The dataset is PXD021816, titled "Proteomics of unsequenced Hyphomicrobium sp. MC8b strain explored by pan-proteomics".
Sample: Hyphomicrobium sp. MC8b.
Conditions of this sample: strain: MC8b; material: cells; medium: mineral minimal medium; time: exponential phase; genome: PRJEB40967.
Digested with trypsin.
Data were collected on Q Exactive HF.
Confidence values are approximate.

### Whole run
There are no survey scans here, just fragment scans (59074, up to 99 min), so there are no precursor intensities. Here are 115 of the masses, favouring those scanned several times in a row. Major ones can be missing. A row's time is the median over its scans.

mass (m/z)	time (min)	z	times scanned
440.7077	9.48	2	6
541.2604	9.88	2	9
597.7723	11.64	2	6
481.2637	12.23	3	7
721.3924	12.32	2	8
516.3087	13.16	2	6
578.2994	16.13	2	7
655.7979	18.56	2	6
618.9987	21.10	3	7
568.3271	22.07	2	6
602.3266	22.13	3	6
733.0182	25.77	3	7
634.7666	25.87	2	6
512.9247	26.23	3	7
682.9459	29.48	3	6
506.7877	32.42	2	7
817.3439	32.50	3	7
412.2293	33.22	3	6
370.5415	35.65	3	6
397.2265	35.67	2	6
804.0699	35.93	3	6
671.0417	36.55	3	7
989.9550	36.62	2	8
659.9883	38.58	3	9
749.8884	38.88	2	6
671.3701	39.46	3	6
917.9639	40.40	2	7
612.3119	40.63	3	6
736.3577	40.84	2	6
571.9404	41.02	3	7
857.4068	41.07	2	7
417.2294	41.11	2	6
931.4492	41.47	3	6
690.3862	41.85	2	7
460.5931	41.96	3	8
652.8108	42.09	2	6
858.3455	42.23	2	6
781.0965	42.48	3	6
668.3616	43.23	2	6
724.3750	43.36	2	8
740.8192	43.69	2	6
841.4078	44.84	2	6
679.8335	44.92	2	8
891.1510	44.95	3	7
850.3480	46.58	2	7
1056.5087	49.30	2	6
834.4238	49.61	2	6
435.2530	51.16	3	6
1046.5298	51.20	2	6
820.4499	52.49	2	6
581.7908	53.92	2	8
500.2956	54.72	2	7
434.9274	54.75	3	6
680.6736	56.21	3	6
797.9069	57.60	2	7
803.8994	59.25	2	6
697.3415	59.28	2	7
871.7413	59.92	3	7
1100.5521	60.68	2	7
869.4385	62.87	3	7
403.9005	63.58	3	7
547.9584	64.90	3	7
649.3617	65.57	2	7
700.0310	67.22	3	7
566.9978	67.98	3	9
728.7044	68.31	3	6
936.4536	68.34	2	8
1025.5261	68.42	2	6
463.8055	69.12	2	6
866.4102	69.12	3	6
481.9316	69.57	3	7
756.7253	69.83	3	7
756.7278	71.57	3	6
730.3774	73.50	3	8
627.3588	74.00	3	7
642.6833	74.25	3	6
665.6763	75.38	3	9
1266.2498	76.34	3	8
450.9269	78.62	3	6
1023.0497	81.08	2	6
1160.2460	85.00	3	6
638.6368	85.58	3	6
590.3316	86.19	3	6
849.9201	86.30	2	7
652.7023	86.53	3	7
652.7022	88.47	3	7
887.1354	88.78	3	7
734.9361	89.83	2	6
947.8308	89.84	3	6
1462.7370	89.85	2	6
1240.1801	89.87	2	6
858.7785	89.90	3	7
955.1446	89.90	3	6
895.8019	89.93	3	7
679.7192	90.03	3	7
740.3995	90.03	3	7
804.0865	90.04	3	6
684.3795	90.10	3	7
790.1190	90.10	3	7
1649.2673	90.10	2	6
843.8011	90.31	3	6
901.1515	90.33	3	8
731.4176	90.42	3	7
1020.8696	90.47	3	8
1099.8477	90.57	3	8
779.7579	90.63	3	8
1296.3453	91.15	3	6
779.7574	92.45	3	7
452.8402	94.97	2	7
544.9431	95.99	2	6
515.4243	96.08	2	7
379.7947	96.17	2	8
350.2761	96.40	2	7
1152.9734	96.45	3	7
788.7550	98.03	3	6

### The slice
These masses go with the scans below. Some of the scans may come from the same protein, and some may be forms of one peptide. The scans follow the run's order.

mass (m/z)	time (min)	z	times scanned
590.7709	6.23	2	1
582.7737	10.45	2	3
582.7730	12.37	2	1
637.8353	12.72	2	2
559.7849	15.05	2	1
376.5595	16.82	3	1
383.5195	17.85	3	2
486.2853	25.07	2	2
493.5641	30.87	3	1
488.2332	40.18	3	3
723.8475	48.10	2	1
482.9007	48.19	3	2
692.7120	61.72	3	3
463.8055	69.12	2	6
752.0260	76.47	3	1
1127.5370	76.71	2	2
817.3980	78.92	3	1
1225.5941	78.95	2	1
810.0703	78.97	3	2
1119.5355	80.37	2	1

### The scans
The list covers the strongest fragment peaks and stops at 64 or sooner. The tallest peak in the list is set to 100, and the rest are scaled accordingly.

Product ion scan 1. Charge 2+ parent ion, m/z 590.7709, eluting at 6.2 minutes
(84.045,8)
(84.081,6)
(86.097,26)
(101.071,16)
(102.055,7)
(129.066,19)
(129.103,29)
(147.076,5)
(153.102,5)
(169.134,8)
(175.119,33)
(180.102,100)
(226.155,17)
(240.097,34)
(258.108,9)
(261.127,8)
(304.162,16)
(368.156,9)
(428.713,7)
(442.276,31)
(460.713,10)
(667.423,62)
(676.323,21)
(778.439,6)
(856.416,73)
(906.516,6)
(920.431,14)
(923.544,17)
Matched peaks: 856.42 y7-CH4SO, 175.12 y1, 86.10 Imm-L/I, 676.32 y5, 304.16 y2, 920.43 y7, 460.71 y7 2+, 84.05 Imm-E-H2O, 261.13 b2, 428.71 y7-CH4SO 2+, 102.06 Imm-E, 84.08 Imm-K-NH3
Possible identities:
1. LM[+15.9949]PM[+15.9949]KDEER - 98%

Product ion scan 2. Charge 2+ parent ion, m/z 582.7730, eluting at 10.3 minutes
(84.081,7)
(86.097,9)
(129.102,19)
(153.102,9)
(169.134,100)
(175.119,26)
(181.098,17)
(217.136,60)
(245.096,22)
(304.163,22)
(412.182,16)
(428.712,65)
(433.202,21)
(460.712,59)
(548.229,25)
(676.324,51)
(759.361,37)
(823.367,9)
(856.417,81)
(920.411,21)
Against scan 1, this peptide measures about 16.00 Da lighter. Recurring here: scan 1's y1, y2, y5, y7 and y7 2+.
Matched peaks: 856.42 y7-CH4SO, 428.71 y7-CH4SO 2+, 217.14 a2, 460.71 y7 2+, 676.32 y5, 759.36 y6-CH4SO, 175.12 y1, 548.23 y4, 245.10 int PM[+15.9949], 304.16 y2, 920.41 y7, 433.20 y3, 412.18 y6 2+, 86.10 Imm-L/I, 823.37 y6, 84.08 Imm-K-NH3
Possible identities:
1. LMPM[+15.9949]KDEER - 99%

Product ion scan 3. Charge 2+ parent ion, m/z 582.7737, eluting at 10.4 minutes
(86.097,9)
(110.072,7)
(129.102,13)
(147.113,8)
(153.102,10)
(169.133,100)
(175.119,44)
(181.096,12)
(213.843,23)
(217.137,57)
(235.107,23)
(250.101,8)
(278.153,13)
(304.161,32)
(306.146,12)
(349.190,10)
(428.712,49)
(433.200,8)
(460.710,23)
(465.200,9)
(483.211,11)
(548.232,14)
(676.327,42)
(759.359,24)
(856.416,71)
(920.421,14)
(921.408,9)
The same precursor as scan 2 and at about the same time. Recurring here: that scan's y1, y2, y3, y4, y5, y7 and y7 2+.
Matched peaks: 856.42 y7-CH4SO, 217.14 a2, 428.71 y7-CH4SO 2+, 175.12 y1, 676.33 y5, 304.16 y2, 759.36 y6-CH4SO, 460.71 y7 2+, 920.42 y7, 548.23 y4, 86.10 Imm-L/I, 433.20 y3
Possible identities:
1. LMPM[+15.9949]KDEER - 99%

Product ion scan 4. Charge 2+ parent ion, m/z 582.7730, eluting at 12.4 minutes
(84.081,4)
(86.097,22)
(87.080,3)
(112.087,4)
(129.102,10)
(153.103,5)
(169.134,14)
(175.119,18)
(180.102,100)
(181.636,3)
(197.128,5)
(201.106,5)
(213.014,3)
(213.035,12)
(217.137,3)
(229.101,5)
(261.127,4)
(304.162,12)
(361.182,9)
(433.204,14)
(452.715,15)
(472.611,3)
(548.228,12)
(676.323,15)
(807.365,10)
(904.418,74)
Same precursor as scan 2, but 2 min later. A modification may sit on another residue here, which would move the fragments between the two sites. Shared peaks include that scan's y1, y2, y3, y4 and y5.
Matched peaks: 904.42 y7, 86.10 Imm-L/I, 175.12 y1, 452.72 y7 2+, 676.32 y5, 433.20 y3, 304.16 y2, 548.23 y4, 807.37 y6, 197.13 b2-CH4SO, 201.11 int PM-CO, 229.10 int PM, 112.09 Imm-R-NH3, 261.13 b2, 84.08 Imm-K-NH3
Possible identities:
1. LM[+15.9949]PMKDEER - 99%

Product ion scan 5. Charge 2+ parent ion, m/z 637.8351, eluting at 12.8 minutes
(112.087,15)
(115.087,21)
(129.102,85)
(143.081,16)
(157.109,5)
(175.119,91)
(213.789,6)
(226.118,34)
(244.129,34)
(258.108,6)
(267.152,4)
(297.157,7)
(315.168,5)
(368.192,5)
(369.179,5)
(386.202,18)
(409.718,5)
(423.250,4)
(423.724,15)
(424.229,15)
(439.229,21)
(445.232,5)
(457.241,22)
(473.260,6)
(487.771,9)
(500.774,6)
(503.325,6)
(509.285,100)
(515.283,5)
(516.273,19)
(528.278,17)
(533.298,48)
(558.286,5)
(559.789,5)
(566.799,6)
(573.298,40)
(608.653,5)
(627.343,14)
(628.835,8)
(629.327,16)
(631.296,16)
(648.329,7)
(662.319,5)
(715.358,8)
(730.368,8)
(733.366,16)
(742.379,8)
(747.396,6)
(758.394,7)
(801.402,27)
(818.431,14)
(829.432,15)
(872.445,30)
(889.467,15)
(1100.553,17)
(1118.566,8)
Matched peaks: 509.29 y9 2+, 175.12 y1, 533.30 y4, 244.13 int DK, 872.45 y8-NH3, 801.40 y7-NH3, 457.24 b5, 439.23 b5-H2O, 115.09 a2, 516.27 y4-NH3, 386.20 b4, 528.28 b6, 1100.55 b11, 143.08 b2, 629.33 precursor-NH3 2+, 631.30 y5-NH3, 889.47 y8, 112.09 Imm-R-NH3, 627.34 b7, 818.43 y7, 628.84 precursor-H2O 2+, 730.37 y6-NH3, 742.38 b8, 648.33 y5, 258.11 b3, 566.80 y10 2+, 500.77 y9-NH3 2+, 747.40 y6, 315.17 int ADK, 445.23 y8 2+, 409.72 y7 2+, 369.18 b4-NH3, 558.29 y10-NH3 2+, 368.19 b4-H2O, 157.11 y1-H2O
Possible identities:
1. AADKAAVDAMRR - 99%

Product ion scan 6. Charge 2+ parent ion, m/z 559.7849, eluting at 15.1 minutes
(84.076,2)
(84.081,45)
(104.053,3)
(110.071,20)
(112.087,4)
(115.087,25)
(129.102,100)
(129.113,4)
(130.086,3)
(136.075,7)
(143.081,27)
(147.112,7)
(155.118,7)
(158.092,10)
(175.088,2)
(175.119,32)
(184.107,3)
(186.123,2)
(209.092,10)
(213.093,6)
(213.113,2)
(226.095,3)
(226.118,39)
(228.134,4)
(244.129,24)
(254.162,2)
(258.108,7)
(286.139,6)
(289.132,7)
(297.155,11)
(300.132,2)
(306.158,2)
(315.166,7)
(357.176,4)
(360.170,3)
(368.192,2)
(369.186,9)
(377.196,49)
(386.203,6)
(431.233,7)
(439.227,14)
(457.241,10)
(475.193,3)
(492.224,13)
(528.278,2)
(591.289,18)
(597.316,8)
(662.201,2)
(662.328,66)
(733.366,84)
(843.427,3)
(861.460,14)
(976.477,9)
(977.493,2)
Relative to scan 5, this peptide measures about 156.10 Da lighter. Shared peaks include scan 5's b2, b3, b4, b5, b6 and y1. Shifted by that mass: that scan's y4 to 377.20 (y3 here), y5 to 492.22 (y4 here), y6 to 591.29 (y5 here), y7 to 662.33 (y6 here), y8 to 733.37 (y7 here).
Matched peaks: 733.37 y7, 662.33 y6, 377.20 y3, 84.08 Imm-K-NH3, 175.12 y1, 143.08 b2, 115.09 a2, 244.13 int DK, 591.29 y5, 439.23 b5-H2O, 861.46 y8, 492.22 y4, 457.24 b5, 158.09 y1-NH3, 976.48 y9, 289.13 y2-NH3, 431.23 y8 2+, 315.17 int ADK, 258.11 b3, 286.14 int AVD, 386.20 b4, 129.11 Imm-R, 357.18 int AAVD, 112.09 Imm-R-NH3, 360.17 y3-NH3, 104.05 Imm-M, 475.19 y4-NH3, 368.19 b4-H2O, 306.16 y2, 528.28 b6
Possible identities:
1. AADKAAVDAMR - 99%

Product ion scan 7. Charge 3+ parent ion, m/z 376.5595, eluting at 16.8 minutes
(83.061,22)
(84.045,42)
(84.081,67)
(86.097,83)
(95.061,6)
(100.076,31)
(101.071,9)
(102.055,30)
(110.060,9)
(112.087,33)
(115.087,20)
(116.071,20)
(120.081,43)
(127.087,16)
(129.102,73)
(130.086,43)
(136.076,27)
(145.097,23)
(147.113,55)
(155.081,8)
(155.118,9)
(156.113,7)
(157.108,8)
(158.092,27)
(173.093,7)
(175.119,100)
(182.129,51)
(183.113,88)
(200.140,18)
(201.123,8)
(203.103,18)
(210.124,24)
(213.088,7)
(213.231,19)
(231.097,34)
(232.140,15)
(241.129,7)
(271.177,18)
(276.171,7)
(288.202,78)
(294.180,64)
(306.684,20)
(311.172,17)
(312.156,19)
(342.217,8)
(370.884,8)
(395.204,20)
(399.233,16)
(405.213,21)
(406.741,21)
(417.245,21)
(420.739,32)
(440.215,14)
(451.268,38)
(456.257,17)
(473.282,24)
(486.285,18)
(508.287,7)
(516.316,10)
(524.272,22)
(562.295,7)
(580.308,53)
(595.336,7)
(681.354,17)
Matched peaks: 175.12 y1, 86.10 Imm-L/I, 288.20 y2, 84.05 Imm-E-H2O, 112.09 Imm-R-NH3, 420.74 b7 2+, 102.06 Imm-E, 158.09 y1-NH3, 417.25 y3, 306.68 b5 2+, 271.18 y2-NH3, 486.29 y8 2+, 456.26 b4, 399.23 b3, 516.32 y4, 370.88 precursor-NH3 3+, 157.11 y1-H2O, 595.34 b5-NH3
Possible identities:
1. RELGRVEIR - 99%

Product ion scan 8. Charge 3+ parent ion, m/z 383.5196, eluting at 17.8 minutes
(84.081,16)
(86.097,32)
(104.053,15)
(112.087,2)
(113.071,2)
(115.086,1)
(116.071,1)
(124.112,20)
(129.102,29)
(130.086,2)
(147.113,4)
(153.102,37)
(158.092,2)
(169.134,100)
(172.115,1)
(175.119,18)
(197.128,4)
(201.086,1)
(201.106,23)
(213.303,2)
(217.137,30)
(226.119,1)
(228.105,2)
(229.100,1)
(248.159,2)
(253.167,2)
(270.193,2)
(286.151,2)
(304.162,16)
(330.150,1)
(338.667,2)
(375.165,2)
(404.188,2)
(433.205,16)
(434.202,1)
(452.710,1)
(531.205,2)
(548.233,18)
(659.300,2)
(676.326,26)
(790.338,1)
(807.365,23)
Against scan 2, this peptide measures about 15.99 Da lighter. Recurring here: that scan's y1, y2, y3, y4 and y5. Shifted by that mass, divided by the ion's charge: scan 2's y6 to 807.37, y6 2+ to 404.19, y7 2+ to 452.71.
Matched peaks: 86.10 Imm-L/I, 217.14 a2, 676.33 y5, 201.11 int MP-CO, 807.37 y6, 548.23 y4, 175.12 y1, 433.21 y3, 84.08 Imm-K-NH3, 304.16 y2, 104.05 Imm-M, 404.19 y6 2+, 158.09 y1-NH3, 338.67 y5 2+, 659.30 y5-NH3, 112.09 Imm-R-NH3, 531.21 y4-NH3, 286.15 y2-H2O, 452.71 y7 2+, 229.10 int MP, 330.15 y5-NH3 2+, 790.34 y6-NH3
Possible identities:
1. LMPMKDEER - 99%

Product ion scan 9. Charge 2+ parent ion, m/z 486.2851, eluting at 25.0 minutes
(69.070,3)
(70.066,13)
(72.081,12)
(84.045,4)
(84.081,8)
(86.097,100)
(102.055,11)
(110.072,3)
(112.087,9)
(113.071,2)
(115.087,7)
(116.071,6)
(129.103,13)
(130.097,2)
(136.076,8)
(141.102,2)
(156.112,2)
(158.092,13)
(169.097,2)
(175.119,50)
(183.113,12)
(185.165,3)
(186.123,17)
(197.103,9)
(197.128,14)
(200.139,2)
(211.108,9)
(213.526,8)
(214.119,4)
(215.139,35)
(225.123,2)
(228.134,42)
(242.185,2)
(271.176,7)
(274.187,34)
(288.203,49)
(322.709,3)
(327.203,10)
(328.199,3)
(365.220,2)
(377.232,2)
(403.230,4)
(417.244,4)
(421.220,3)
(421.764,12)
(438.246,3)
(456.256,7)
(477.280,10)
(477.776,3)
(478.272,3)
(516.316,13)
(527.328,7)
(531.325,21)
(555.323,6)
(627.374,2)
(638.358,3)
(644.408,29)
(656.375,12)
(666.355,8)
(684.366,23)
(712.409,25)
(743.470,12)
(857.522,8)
Compared with scan 7, the neutral mass is about 156.10 Da lighter. Recurring here: scan 7's y1, y2, y3 and y4.
Matched peaks: 86.10 Imm-L/I, 175.12 y1, 288.20 y2, 215.14 a2, 712.41 y6-NH3, 684.37 b6, 516.32 y4, 158.09 y1-NH3, 421.76 y7 2+, 72.08 Imm-V, 656.38 a6, 102.06 a1, 477.28 precursor-H2O 2+, 112.09 Imm-R-NH3, 666.36 b6-H2O, 527.33 a5, 456.26 b4, 271.18 y2-NH3, 555.32 b5, 417.24 y3, 84.05 Imm-E-H2O, 328.20 y5-NH3 2+, 477.78 precursor-NH3 2+, 438.25 b4-H2O, 225.12 b2-H2O, 365.22 y6 2+
Possible identities:
1. ELGRVEIR - 99%
Likely also present: INVIKEVR, charge 2, m/z 485.81; its peaks: 228.13 b2, 274.19 y2, 327.20 b3, 403.23 y3, 531.33 y4, 644.41 y5, 857.52 y7

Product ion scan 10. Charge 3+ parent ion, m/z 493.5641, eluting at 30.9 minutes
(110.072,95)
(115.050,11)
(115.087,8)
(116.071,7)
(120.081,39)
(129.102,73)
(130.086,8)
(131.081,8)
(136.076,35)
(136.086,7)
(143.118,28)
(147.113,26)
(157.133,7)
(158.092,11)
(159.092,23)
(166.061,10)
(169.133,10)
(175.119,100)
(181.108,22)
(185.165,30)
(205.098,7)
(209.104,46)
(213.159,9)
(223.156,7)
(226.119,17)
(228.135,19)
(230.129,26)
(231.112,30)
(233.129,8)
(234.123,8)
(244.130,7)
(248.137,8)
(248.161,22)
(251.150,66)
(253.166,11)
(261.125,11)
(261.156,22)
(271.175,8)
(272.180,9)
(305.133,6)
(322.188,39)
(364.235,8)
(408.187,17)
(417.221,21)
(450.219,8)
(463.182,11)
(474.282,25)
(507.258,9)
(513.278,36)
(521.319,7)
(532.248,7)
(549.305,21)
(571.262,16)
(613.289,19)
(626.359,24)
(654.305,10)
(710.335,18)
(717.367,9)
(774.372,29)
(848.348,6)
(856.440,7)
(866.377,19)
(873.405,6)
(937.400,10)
Matched peaks: 110.07 Imm-H, 129.10 y1-H2O, 322.19 int LHA, 136.08 Imm-Y, 147.11 y1, 261.16 y2, 549.31 b6, 866.38 y7-CH4SO, 228.14 b3, 408.19 y3, 571.26 y4, 115.05 b2, 507.26 y4-CH4SO, 364.24 int LLH, 130.09 y1-NH3, 131.08 y2 2+, 521.32 a6, 244.13 y2-NH3
Possible identities:
1. GGLLHAPDM[+15.9949]YM[+15.9949]NK - 99%

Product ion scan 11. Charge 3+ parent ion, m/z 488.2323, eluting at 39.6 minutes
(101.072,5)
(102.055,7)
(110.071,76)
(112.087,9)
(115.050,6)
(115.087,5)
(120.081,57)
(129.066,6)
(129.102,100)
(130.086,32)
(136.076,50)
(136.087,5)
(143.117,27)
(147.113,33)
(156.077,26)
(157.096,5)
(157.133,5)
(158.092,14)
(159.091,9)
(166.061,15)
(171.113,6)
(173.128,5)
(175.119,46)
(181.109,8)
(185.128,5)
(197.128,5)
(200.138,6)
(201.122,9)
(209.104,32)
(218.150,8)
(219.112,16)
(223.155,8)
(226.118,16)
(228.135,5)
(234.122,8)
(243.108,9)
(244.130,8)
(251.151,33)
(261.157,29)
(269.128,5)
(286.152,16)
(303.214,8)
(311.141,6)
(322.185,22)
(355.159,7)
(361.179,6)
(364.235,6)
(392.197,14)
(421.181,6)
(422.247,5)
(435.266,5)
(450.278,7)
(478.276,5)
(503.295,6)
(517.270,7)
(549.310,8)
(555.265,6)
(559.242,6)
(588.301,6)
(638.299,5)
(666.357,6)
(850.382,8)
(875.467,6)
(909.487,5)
Against scan 10, the neutral mass is about 16.00 Da lighter. The peaks in common include that scan's b2, b3, b6, y1 and y2. Shifted by that mass: scan 10's y3 to 392.20, y4 to 555.27.
Matched peaks: 129.10 y1-H2O, 110.07 Imm-H, 136.08 Imm-Y, 147.11 y1, 130.09 y1-NH3, 261.16 y2, 322.19 int LHA, 392.20 y3, 549.31 b6, 850.38 y7-CH4SO, 244.13 y2-NH3, 115.05 b2, 555.27 y4, 364.24 int LLH, 200.14 a3, 421.18 int HAPD, 478.28 b5, 228.14 b3, 638.30 y5-CH4SO
Possible identities:
1. GGLLHAPDM[+15.9949]YMNK - 99%

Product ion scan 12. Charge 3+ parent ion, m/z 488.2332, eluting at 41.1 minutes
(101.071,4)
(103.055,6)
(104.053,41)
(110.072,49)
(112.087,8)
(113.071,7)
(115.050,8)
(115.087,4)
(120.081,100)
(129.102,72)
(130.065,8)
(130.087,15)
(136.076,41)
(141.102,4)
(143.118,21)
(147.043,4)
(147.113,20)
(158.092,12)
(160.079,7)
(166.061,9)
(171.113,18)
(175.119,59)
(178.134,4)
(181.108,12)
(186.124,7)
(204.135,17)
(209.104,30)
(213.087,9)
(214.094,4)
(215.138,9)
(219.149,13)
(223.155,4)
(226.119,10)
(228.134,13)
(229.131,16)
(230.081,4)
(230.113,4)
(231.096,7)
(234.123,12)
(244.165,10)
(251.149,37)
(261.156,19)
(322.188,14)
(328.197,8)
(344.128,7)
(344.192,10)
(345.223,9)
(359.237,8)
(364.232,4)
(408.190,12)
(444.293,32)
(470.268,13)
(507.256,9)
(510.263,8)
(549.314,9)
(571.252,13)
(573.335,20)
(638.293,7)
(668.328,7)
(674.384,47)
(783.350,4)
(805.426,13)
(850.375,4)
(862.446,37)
The same precursor as scan 11. A modification may sit on another residue here, which would move the fragments between the two sites. The peaks in common include that scan's b2, b3, b6, y1 and y2.
Matched peaks: 129.10 y1-H2O, 110.07 Imm-H, 136.08 Imm-Y, 104.05 Imm-M, 147.11 y1, 261.16 y2, 130.09 y1-NH3, 322.19 int LHA, 571.25 y4, 228.13 b3, 408.19 y3, 344.19 y3-CH4SO, 549.31 b6, 507.26 y4-CH4SO, 115.05 b2, 638.29 y5-CH4SO, 344.13 int PDM, 364.23 int LLH, 850.38 y7-CH4SO
Possible identities:
1. GGLLHAPDMYM[+15.9949]NK - 99%

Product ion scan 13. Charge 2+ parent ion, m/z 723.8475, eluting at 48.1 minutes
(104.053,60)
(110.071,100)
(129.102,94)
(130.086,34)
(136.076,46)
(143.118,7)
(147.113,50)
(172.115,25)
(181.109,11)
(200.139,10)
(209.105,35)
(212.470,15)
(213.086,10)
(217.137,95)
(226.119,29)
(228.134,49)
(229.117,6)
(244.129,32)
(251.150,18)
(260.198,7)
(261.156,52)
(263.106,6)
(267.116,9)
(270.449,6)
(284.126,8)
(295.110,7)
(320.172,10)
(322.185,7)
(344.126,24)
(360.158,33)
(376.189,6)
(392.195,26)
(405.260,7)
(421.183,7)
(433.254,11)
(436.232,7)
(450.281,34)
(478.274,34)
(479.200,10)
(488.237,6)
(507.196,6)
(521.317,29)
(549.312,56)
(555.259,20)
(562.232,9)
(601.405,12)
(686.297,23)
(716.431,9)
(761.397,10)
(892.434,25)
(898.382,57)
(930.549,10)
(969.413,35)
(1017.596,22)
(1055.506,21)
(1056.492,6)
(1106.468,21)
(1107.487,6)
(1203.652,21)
Relative to scan 11, the neutral mass is about 15.99 Da lighter. Recurring here: that scan's b3, b5, b6, y1, y2, y3 and y4.
Matched peaks: 110.07 Imm-H, 129.10 y1-H2O, 104.05 Imm-M, 898.38 y7, 549.31 b6, 261.16 y2, 147.11 y1, 228.13 b3, 136.08 Imm-Y, 209.11 int HA, 969.41 y8, 130.09 y1-NH3, 478.27 b5, 450.28 a5, 244.13 y2-NH3, 521.32 a6, 392.20 y3, 892.43 b9, 344.13 int PDM, 686.30 y5, 1055.51 b10, 1106.47 y9, 555.26 y4, 251.15 int LH, 181.11 int HA-CO, 200.14 a3, 761.40 b8, 213.09 int PD, 267.12 int MY-CO, 284.13 int APD, 295.11 int MY, 421.18 int HAPD, 322.19 int LHA
Possible identities:
1. GGLLHAPDMYMNK - 99%

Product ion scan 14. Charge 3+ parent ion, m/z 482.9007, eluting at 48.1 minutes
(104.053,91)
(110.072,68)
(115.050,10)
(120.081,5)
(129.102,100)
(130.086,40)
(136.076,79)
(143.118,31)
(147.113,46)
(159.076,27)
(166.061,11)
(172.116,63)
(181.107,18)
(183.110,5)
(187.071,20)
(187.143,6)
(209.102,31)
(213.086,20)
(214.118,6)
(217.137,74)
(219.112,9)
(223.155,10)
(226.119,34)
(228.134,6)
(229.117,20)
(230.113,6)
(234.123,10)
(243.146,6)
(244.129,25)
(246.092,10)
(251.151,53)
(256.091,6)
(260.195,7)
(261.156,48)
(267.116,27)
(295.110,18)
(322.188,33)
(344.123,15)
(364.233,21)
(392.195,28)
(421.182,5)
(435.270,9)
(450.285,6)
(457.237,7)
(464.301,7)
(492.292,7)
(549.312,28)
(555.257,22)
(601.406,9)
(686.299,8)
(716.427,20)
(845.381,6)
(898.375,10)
Same neutral mass as scan 13, in a different charge state and at about the same time. Shared peaks include scan 13's b3, b6, y1, y2, y3, y4, y5 and y7.
Matched peaks: 129.10 y1-H2O, 104.05 Imm-M, 136.08 Imm-Y, 110.07 Imm-H, 261.16 y2, 147.11 y1, 130.09 y1-NH3, 322.19 int LHA, 549.31 b6, 392.20 y3, 244.13 y2-NH3, 555.26 y4, 364.23 int LLH, 115.05 b2, 898.38 y7, 435.27 int LLHA, 686.30 y5, 243.15 y2-H2O, 228.13 b3, 421.18 int HAPD
Possible identities:
1. GGLLHAPDMYMNK - 99%

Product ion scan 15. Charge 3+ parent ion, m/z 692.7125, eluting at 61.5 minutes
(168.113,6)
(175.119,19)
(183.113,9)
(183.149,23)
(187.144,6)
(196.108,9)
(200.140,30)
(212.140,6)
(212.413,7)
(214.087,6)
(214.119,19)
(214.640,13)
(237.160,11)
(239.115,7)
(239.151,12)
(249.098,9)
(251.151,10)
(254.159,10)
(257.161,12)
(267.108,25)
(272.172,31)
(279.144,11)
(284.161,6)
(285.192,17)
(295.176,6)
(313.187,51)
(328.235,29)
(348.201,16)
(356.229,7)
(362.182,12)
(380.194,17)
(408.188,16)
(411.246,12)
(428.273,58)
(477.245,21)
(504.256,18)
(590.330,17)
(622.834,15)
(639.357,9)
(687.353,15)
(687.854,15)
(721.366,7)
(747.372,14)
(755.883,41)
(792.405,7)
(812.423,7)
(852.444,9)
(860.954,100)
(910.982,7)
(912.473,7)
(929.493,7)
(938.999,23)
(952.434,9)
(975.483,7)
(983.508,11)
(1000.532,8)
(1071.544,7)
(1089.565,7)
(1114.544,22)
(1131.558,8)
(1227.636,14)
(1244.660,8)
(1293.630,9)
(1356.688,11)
Matched peaks: 860.95 y14 2+, 428.27 y3, 755.88 y12 2+, 272.17 y2, 200.14 b2, 328.24 a4, 267.11 int HE, 939.00 y16 2+, 1114.54 y9-NH3, 477.25 int PIHE, 175.12 y1, 285.19 int KGV, 590.33 int PIHEI, 380.19 int IHE, 348.20 int PIH, 687.85 y11 2+ 13C, 622.83 y10 2+, 687.35 y11 2+, 1227.64 y10-NH3, 747.37 y12-NH3 2+, 214.64 y3 2+, 257.16 b3, 411.25 y3-NH3, 239.15 b3-H2O, 362.18 int IHE-H2O, 983.51 y8-NH3, 1356.69 y11-NH3, 254.16 y2-H2O, 251.15 int IH, 183.11 b2-NH3, 249.10 int HE-H2O, 639.36 y5-NH3, 852.44 y14-NH3 2+, 1244.66 y10, 1000.53 y8, 356.23 b4, 912.47 y7-NH3, 812.42 y13 2+, 239.12 int HE-CO, 721.37 int PIHEIM, 929.49 y7
Possible identities:
1. AKGVPIHEIMAC[+57.0215]ILDRPR - 99%

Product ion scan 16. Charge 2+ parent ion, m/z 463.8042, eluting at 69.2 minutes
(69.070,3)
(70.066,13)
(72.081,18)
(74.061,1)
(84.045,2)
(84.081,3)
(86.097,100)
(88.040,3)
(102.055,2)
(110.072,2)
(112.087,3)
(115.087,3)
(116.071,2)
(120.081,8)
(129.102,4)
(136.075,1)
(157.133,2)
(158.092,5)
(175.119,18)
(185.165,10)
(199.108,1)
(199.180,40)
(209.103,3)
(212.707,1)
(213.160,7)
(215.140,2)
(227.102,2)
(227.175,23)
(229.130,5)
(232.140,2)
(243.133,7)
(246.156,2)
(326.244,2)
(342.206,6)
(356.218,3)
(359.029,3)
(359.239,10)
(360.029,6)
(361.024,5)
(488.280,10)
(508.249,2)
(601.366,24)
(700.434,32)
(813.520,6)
Matched peaks: 86.10 Imm-L/I, 199.18 a2, 700.43 y6, 601.37 y5, 227.18 b2, 72.08 Imm-V, 175.12 y1, 488.28 y4, 185.17 int LV-CO, 359.24 y3, 213.16 int LV, 243.13 int LE, 342.21 y6-NH3 2+, 813.52 y7, 158.09 y1-NH3, 229.13 y2-NH3, 112.09 Imm-R-NH3, 356.22 int LEL, 84.05 Imm-E-H2O, 246.16 y2, 215.14 int LE-CO, 326.24 b3, 102.06 Imm-E
Possible identities:
1. ILVLELAR - 99%

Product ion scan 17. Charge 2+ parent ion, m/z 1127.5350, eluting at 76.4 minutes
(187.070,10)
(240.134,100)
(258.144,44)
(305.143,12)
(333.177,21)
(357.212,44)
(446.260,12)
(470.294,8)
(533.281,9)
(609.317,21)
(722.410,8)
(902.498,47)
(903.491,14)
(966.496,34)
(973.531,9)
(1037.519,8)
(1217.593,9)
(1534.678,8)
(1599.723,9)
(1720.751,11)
Matched peaks: 240.13 b3-H2O, 902.50 y8-CH4SO, 258.14 b3, 357.21 b4, 966.50 y8, 333.18 y3, 609.32 y5, 446.26 y4, 187.07 int GE, 973.53 y9-CH4SO, 470.29 b5, 1037.52 y9, 722.41 y6
Possible identities:
1. GTVVIGEGEMDEAPM[+15.9949]LYIGEK - 90%

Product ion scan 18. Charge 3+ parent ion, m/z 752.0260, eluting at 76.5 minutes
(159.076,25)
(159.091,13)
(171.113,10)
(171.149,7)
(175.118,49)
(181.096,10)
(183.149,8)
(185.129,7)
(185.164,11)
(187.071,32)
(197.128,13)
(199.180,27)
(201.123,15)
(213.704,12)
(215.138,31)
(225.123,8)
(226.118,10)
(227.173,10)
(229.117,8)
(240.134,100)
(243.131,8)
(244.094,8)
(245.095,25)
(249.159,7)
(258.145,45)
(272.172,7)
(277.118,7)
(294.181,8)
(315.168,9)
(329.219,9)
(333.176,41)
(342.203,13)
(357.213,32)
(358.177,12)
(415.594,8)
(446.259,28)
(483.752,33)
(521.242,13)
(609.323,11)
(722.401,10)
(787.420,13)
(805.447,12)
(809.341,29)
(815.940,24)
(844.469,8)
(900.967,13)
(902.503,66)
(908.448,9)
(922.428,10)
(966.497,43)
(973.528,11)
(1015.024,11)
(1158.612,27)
Same neutral mass as scan 17, at another charge and at about the same time. Shared peaks include scan 17's b3, b4, y3, y4, y5, y6 and y8.
Matched peaks: 240.13 b3-H2O, 258.15 b3, 966.50 y8, 333.18 y3, 483.75 y8 2+, 357.21 b4, 446.26 y4, 159.08 b2, 521.24 int PM[+15.9949]LY, 358.18 int PM[+15.9949]L, 805.45 y7-CH4SO, 973.53 y9-CH4SO, 609.32 y5, 722.40 y6, 329.22 a4, 315.17 y3-H2O, 244.09 int GEG
Possible identities:
1. GTVVIGEGEMDEAPM[+15.9949]LYIGEK - 90%

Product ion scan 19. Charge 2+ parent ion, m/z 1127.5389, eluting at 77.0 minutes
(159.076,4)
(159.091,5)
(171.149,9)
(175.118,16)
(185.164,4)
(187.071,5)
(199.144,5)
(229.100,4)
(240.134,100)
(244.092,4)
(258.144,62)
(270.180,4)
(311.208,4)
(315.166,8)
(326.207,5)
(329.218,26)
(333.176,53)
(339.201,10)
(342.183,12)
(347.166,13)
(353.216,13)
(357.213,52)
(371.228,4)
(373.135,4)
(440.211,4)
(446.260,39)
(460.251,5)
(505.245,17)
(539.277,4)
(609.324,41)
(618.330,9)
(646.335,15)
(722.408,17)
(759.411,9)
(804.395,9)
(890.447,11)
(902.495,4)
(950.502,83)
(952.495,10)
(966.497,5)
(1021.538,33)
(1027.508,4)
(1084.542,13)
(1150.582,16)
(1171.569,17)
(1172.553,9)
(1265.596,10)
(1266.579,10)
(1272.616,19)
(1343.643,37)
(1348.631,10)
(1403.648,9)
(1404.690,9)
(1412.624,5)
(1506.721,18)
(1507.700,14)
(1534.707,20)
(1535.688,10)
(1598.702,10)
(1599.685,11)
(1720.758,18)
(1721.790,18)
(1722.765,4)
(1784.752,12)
Same neutral mass as scan 18, at another charge. A modification may sit on another residue here, which would move the fragments between the two sites. The peaks in common include that scan's b2, b3, b4, y3, y4, y5 and y6.
Matched peaks: 240.13 b3-H2O, 950.50 y8, 258.14 b3, 333.18 y3, 357.21 b4, 609.32 y5, 446.26 y4, 1021.54 y9, 329.22 a4, 1534.71 y14-CH4SO, 505.25 int PMLY, 722.41 y6, 1150.58 y10, 1784.75 y16, 342.18 int PML, 1265.60 y11, 1598.70 y14, 339.20 b4-H2O, 171.15 int VV-CO, 618.33 int PMLYI, 315.17 y3-H2O, 187.07 int GE, 199.14 int VV, 373.14 int GEGE, 159.08 b2, 229.10 int PM, 244.09 int GEG, 270.18 int VIG
Possible identities:
1. GTVVIGEGEM[+15.9949]DEAPMLYIGEK - 99%

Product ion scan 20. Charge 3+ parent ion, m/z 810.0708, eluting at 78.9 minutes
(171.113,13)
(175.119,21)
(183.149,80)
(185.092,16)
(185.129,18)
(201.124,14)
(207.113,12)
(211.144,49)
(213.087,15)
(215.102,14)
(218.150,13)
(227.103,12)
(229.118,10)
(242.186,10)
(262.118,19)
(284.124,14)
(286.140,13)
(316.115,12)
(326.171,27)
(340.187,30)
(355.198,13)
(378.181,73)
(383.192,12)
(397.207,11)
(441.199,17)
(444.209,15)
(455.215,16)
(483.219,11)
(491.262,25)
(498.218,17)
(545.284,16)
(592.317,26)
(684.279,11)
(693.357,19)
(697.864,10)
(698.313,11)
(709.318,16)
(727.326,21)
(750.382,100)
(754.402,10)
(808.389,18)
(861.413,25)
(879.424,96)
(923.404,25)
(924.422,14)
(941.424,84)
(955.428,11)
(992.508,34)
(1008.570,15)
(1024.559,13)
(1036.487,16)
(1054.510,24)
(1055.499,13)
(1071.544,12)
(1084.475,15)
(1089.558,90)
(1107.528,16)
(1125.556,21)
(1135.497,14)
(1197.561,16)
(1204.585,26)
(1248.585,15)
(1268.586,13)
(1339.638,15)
Matched peaks: 750.38 y7, 879.42 y8, 1089.56 y10, 941.42 b10, 183.15 int PL-CO, 378.18 y3, 211.14 int PL, 992.51 y9, 340.19 int PLE, 326.17 int PEV, 592.32 y5, 1204.59 y11, 923.40 b10-H2O, 491.26 y4, 861.41 y8-H2O, 1054.51 b11, 727.33 b8, 693.36 y6, 808.39 b9-H2O, 185.13 int IA, 441.20 int PEVD, 709.32 b8-H2O, 545.28 y10 2+, 185.09 int DP-CO, 1036.49 b11-H2O, 455.22 int DPLE, 1107.53 b12-H2O, 1339.64 b14, 213.09 int DP, 444.21 b5, 201.12 y2-NH3, 215.10 int VD, 284.12 int EGP, 286.14 int AVD, 171.11 int AV, 218.15 y2, 1071.54 y10-H2O, 227.10 int PE, 383.19 int GPEV, 483.22 b6-H2O, 397.21 int PLEG, 229.12 int EV
Possible identities:
1. VGTGEGPEVDIAVDPLEGTTIC[+57.0215]AK - 99%

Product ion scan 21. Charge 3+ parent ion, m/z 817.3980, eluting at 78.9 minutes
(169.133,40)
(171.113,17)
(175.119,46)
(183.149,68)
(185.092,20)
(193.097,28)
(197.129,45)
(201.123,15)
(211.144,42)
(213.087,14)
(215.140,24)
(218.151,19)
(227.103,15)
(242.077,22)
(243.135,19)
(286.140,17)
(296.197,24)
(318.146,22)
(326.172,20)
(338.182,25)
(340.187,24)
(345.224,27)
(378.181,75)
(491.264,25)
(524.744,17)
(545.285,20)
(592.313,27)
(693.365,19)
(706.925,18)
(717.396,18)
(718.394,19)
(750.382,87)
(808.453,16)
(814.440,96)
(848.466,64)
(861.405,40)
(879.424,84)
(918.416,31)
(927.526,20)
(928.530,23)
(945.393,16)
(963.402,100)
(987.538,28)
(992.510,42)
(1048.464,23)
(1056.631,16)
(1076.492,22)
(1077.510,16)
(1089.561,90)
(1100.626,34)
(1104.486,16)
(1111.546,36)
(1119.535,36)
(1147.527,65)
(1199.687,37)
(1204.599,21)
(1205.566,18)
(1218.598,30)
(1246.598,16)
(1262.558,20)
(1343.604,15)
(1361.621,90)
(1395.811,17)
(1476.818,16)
Against scan 20, the neutral mass is about 21.98 Da heavier. Shared peaks include scan 20's y5, y6, y7, y8, y9, y10, y10 2+ and y11. Moved by the same mass: that scan's b10 to 963.40, b11 to 1076.49, b14 to 1361.62.
Matched peaks: 963.40 b10, 1361.62 b14, 1089.56 y10, 750.38 y7, 879.42 y8, 378.18 y3, 183.15 int PL-CO, 1147.53 b12, 197.13 int TI-H2O, 992.51 y9, 211.14 int PL, 1119.54 a12, 1218.60 a13, 592.31 y5, 338.18 y6-H2O 2+, 491.26 y4, 215.14 int TI, 340.19 int PLE, 1076.49 b11, 1204.60 y11, 326.17 int PEV, 185.09 int DP-CO, 545.29 y10 2+, 218.15 y2, 243.14 int LE, 693.37 y6, 171.11 int AV, 286.14 int AVD, 1246.60 b13, 945.39 b10-H2O, 1343.60 b14-H2O, 201.12 y2-NH3, 227.10 int PE, 213.09 int DP
Possible identities:
1. VGTGEGPEVDIAVDPLEGTTIC[+57.0215]AK + a sodium ion in place of a proton (+21.982 Da) (site open) - 90%

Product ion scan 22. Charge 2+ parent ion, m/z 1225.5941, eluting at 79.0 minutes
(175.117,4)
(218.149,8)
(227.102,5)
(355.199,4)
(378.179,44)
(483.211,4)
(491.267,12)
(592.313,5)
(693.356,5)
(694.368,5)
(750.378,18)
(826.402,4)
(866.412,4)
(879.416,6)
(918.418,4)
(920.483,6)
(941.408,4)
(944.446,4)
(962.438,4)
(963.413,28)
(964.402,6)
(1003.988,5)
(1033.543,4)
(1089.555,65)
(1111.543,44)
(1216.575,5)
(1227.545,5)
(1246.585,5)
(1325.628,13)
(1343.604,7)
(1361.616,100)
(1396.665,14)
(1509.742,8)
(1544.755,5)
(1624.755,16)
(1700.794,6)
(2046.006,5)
Same neutral mass as scan 21, in a different charge state and at about the same time. A modification may sit on another residue here, which would move the fragments between the two sites. Shared peaks include scan 21's y2, y3, y4, y5, y6, y7, y8 and y10.
Matched peaks: 1361.62 b14, 1089.56 y10, 378.18 y3, 750.38 y7, 1624.76 y15, 1396.67 y13, 1325.63 y12, 491.27 y4, 1509.74 y14, 218.15 y2, 1343.60 b14-H2O, 1700.79 b17, 879.42 y8, 592.31 y5, 1003.99 y19 2+, 227.10 int PE, 693.36 y6, 1216.58 precursor-H2O 2+, 826.40 b9, 941.41 b10, 483.21 b6-H2O
Possible identities:
1. VGTGEGPEVDIAVDPLEGTTIC[+57.0215]AK and a sodium ion in place of a proton (+21.982 Da), position not fixed by the fragments - 90%

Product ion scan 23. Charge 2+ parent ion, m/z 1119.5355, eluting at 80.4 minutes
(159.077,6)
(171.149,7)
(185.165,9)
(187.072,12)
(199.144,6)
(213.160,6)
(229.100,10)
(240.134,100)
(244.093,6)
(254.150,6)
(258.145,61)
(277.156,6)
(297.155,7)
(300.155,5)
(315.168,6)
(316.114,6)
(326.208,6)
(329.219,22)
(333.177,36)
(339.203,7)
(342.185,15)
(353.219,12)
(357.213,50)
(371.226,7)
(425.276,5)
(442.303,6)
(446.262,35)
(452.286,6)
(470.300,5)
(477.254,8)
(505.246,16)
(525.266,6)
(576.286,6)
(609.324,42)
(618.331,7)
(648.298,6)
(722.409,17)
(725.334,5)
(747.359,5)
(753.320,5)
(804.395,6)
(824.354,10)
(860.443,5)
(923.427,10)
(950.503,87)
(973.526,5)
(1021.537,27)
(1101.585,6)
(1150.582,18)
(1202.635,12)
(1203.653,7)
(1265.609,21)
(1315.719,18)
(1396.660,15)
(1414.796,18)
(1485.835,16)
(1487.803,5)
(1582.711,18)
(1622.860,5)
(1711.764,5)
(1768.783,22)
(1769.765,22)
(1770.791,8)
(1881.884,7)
Against scan 17, the neutral mass is about 16.00 Da lighter. Shared peaks include that scan's b3, b4, b5, y3, y4, y5 and y6. Shifted by that mass: scan 17's y8 to 950.50, y9 to 1021.54.
Matched peaks: 240.13 b3-H2O, 950.50 y8, 258.15 b3, 357.21 b4, 609.32 y5, 333.18 y3, 446.26 y4, 1021.54 y9, 1768.78 y16, 329.22 a4, 1265.61 y11, 1150.58 y10, 1582.71 y14, 722.41 y6, 505.25 int PMLY, 342.19 int PML, 1396.66 y12, 187.07 int GE, 229.10 int PM, 185.17 int VI-CO, 339.20 b4-H2O, 618.33 int PMLYI, 171.15 int VV-CO, 244.09 int GEG, 315.17 y3-H2O, 316.11 int EGE, 159.08 b2, 277.16 int LY, 452.29 b5-H2O, 213.16 int VI, 199.14 int VV, 442.30 a5, 470.30 b5, 300.16 int IGE, 1711.76 y15
Possible identities:
1. GTVVIGEGEMDEAPMLYIGEK - 99%
Likely also present: NGDDLTHAVLTQIIVEQESR, charge 2, m/z 1119.57; its peaks: 648.30 y5, 747.36 y6, 753.32 b7, 824.35 b8, 860.44 y7, 923.43 b9, 973.53 y8, 1101.59 y9, 1202.64 y10, 1315.72 y11, 1414.80 y12, 1485.84 y13

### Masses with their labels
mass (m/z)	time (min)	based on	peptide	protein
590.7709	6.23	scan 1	LM[+15.9949]PM[+15.9949]KDEER	a variant or close relative of Fructose-1,6-bisphosphatase (A0A1I7NCB8)
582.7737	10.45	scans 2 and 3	LMPM[+15.9949]KDEER	a variant or close relative of Fructose-1,6-bisphosphatase (A0A1I7NCB8)
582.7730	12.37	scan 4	LM[+15.9949]PMKDEER	a variant or close relative of Fructose-1,6-bisphosphatase (A0A1I7NCB8)
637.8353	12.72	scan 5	AADKAAVDAMRR	Fructose-1,6-bisphosphatase (A0A1I7NCB8)
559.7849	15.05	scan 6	AADKAAVDAMR	Fructose-1,6-bisphosphatase (A0A1I7NCB8)
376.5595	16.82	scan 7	RELGRVEIR	Fructose-1,6-bisphosphatase (A0A1I7NCB8)
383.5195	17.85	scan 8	LMPMKDEER	a variant or close relative of Fructose-1,6-bisphosphatase (A0A1I7NCB8)
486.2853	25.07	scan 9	ELGRVEIR	Fructose-1,6-bisphosphatase (A0A1I7NCB8)
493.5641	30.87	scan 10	GGLLHAPDM[+15.9949]YM[+15.9949]NK	Fructose-1,6-bisphosphatase (A0A1I7NCB8)
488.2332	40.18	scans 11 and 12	GGLLHAPDMYM[+15.9949]NK	Fructose-1,6-bisphosphatase (A0A1I7NCB8)
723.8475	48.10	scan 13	GGLLHAPDMYMNK	Fructose-1,6-bisphosphatase (A0A1I7NCB8)
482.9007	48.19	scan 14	GGLLHAPDMYMNK	Fructose-1,6-bisphosphatase (A0A1I7NCB8)
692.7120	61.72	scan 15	AKGVPIHEIMAC[+57.0215]ILDRPR	Fructose-1,6-bisphosphatase (A0A1I7NCB8)
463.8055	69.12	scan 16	ILVLELAR	Fructose-1,6-bisphosphatase (A0A1I7NCB8)
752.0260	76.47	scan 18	GTVVIGEGEMDEAPM[+15.9949]LYIGEK	Fructose-1,6-bisphosphatase (A0A1I7NCB8)
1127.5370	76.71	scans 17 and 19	GTVVIGEGEM[+15.9949]DEAPMLYIGEK	Fructose-1,6-bisphosphatase (A0A1I7NCB8)
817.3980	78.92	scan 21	VGTGEGPEVDIAVDPLEGTTIC[+57.0215]AK + a sodium ion in place of a proton (+21.982 Da) (site open)	Fructose-1,6-bisphosphatase (A0A1I7NCB8)
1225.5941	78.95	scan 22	VGTGEGPEVDIAVDPLEGTTIC[+57.0215]AK + a sodium ion in place of a proton (+21.982 Da) (site open)	Fructose-1,6-bisphosphatase (A0A1I7NCB8)
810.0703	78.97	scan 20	VGTGEGPEVDIAVDPLEGTTIC[+57.0215]AK	Fructose-1,6-bisphosphatase (A0A1I7NCB8)
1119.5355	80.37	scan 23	GTVVIGEGEMDEAPMLYIGEK	Fructose-1,6-bisphosphatase (A0A1I7NCB8)

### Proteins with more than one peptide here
- Scans 1, 2, 3, 4, 5, 6, 7, 8, 9, 10, 11, 12, 13, 14, 15, 16, 17, 18, 19, 20, 21, 22 and 23: 10 peptides of Fructose-1,6-bisphosphatase (SAMN04488557_1551, A0A1I7NCB8, Hyphomicrobium facile) or of its close relatives.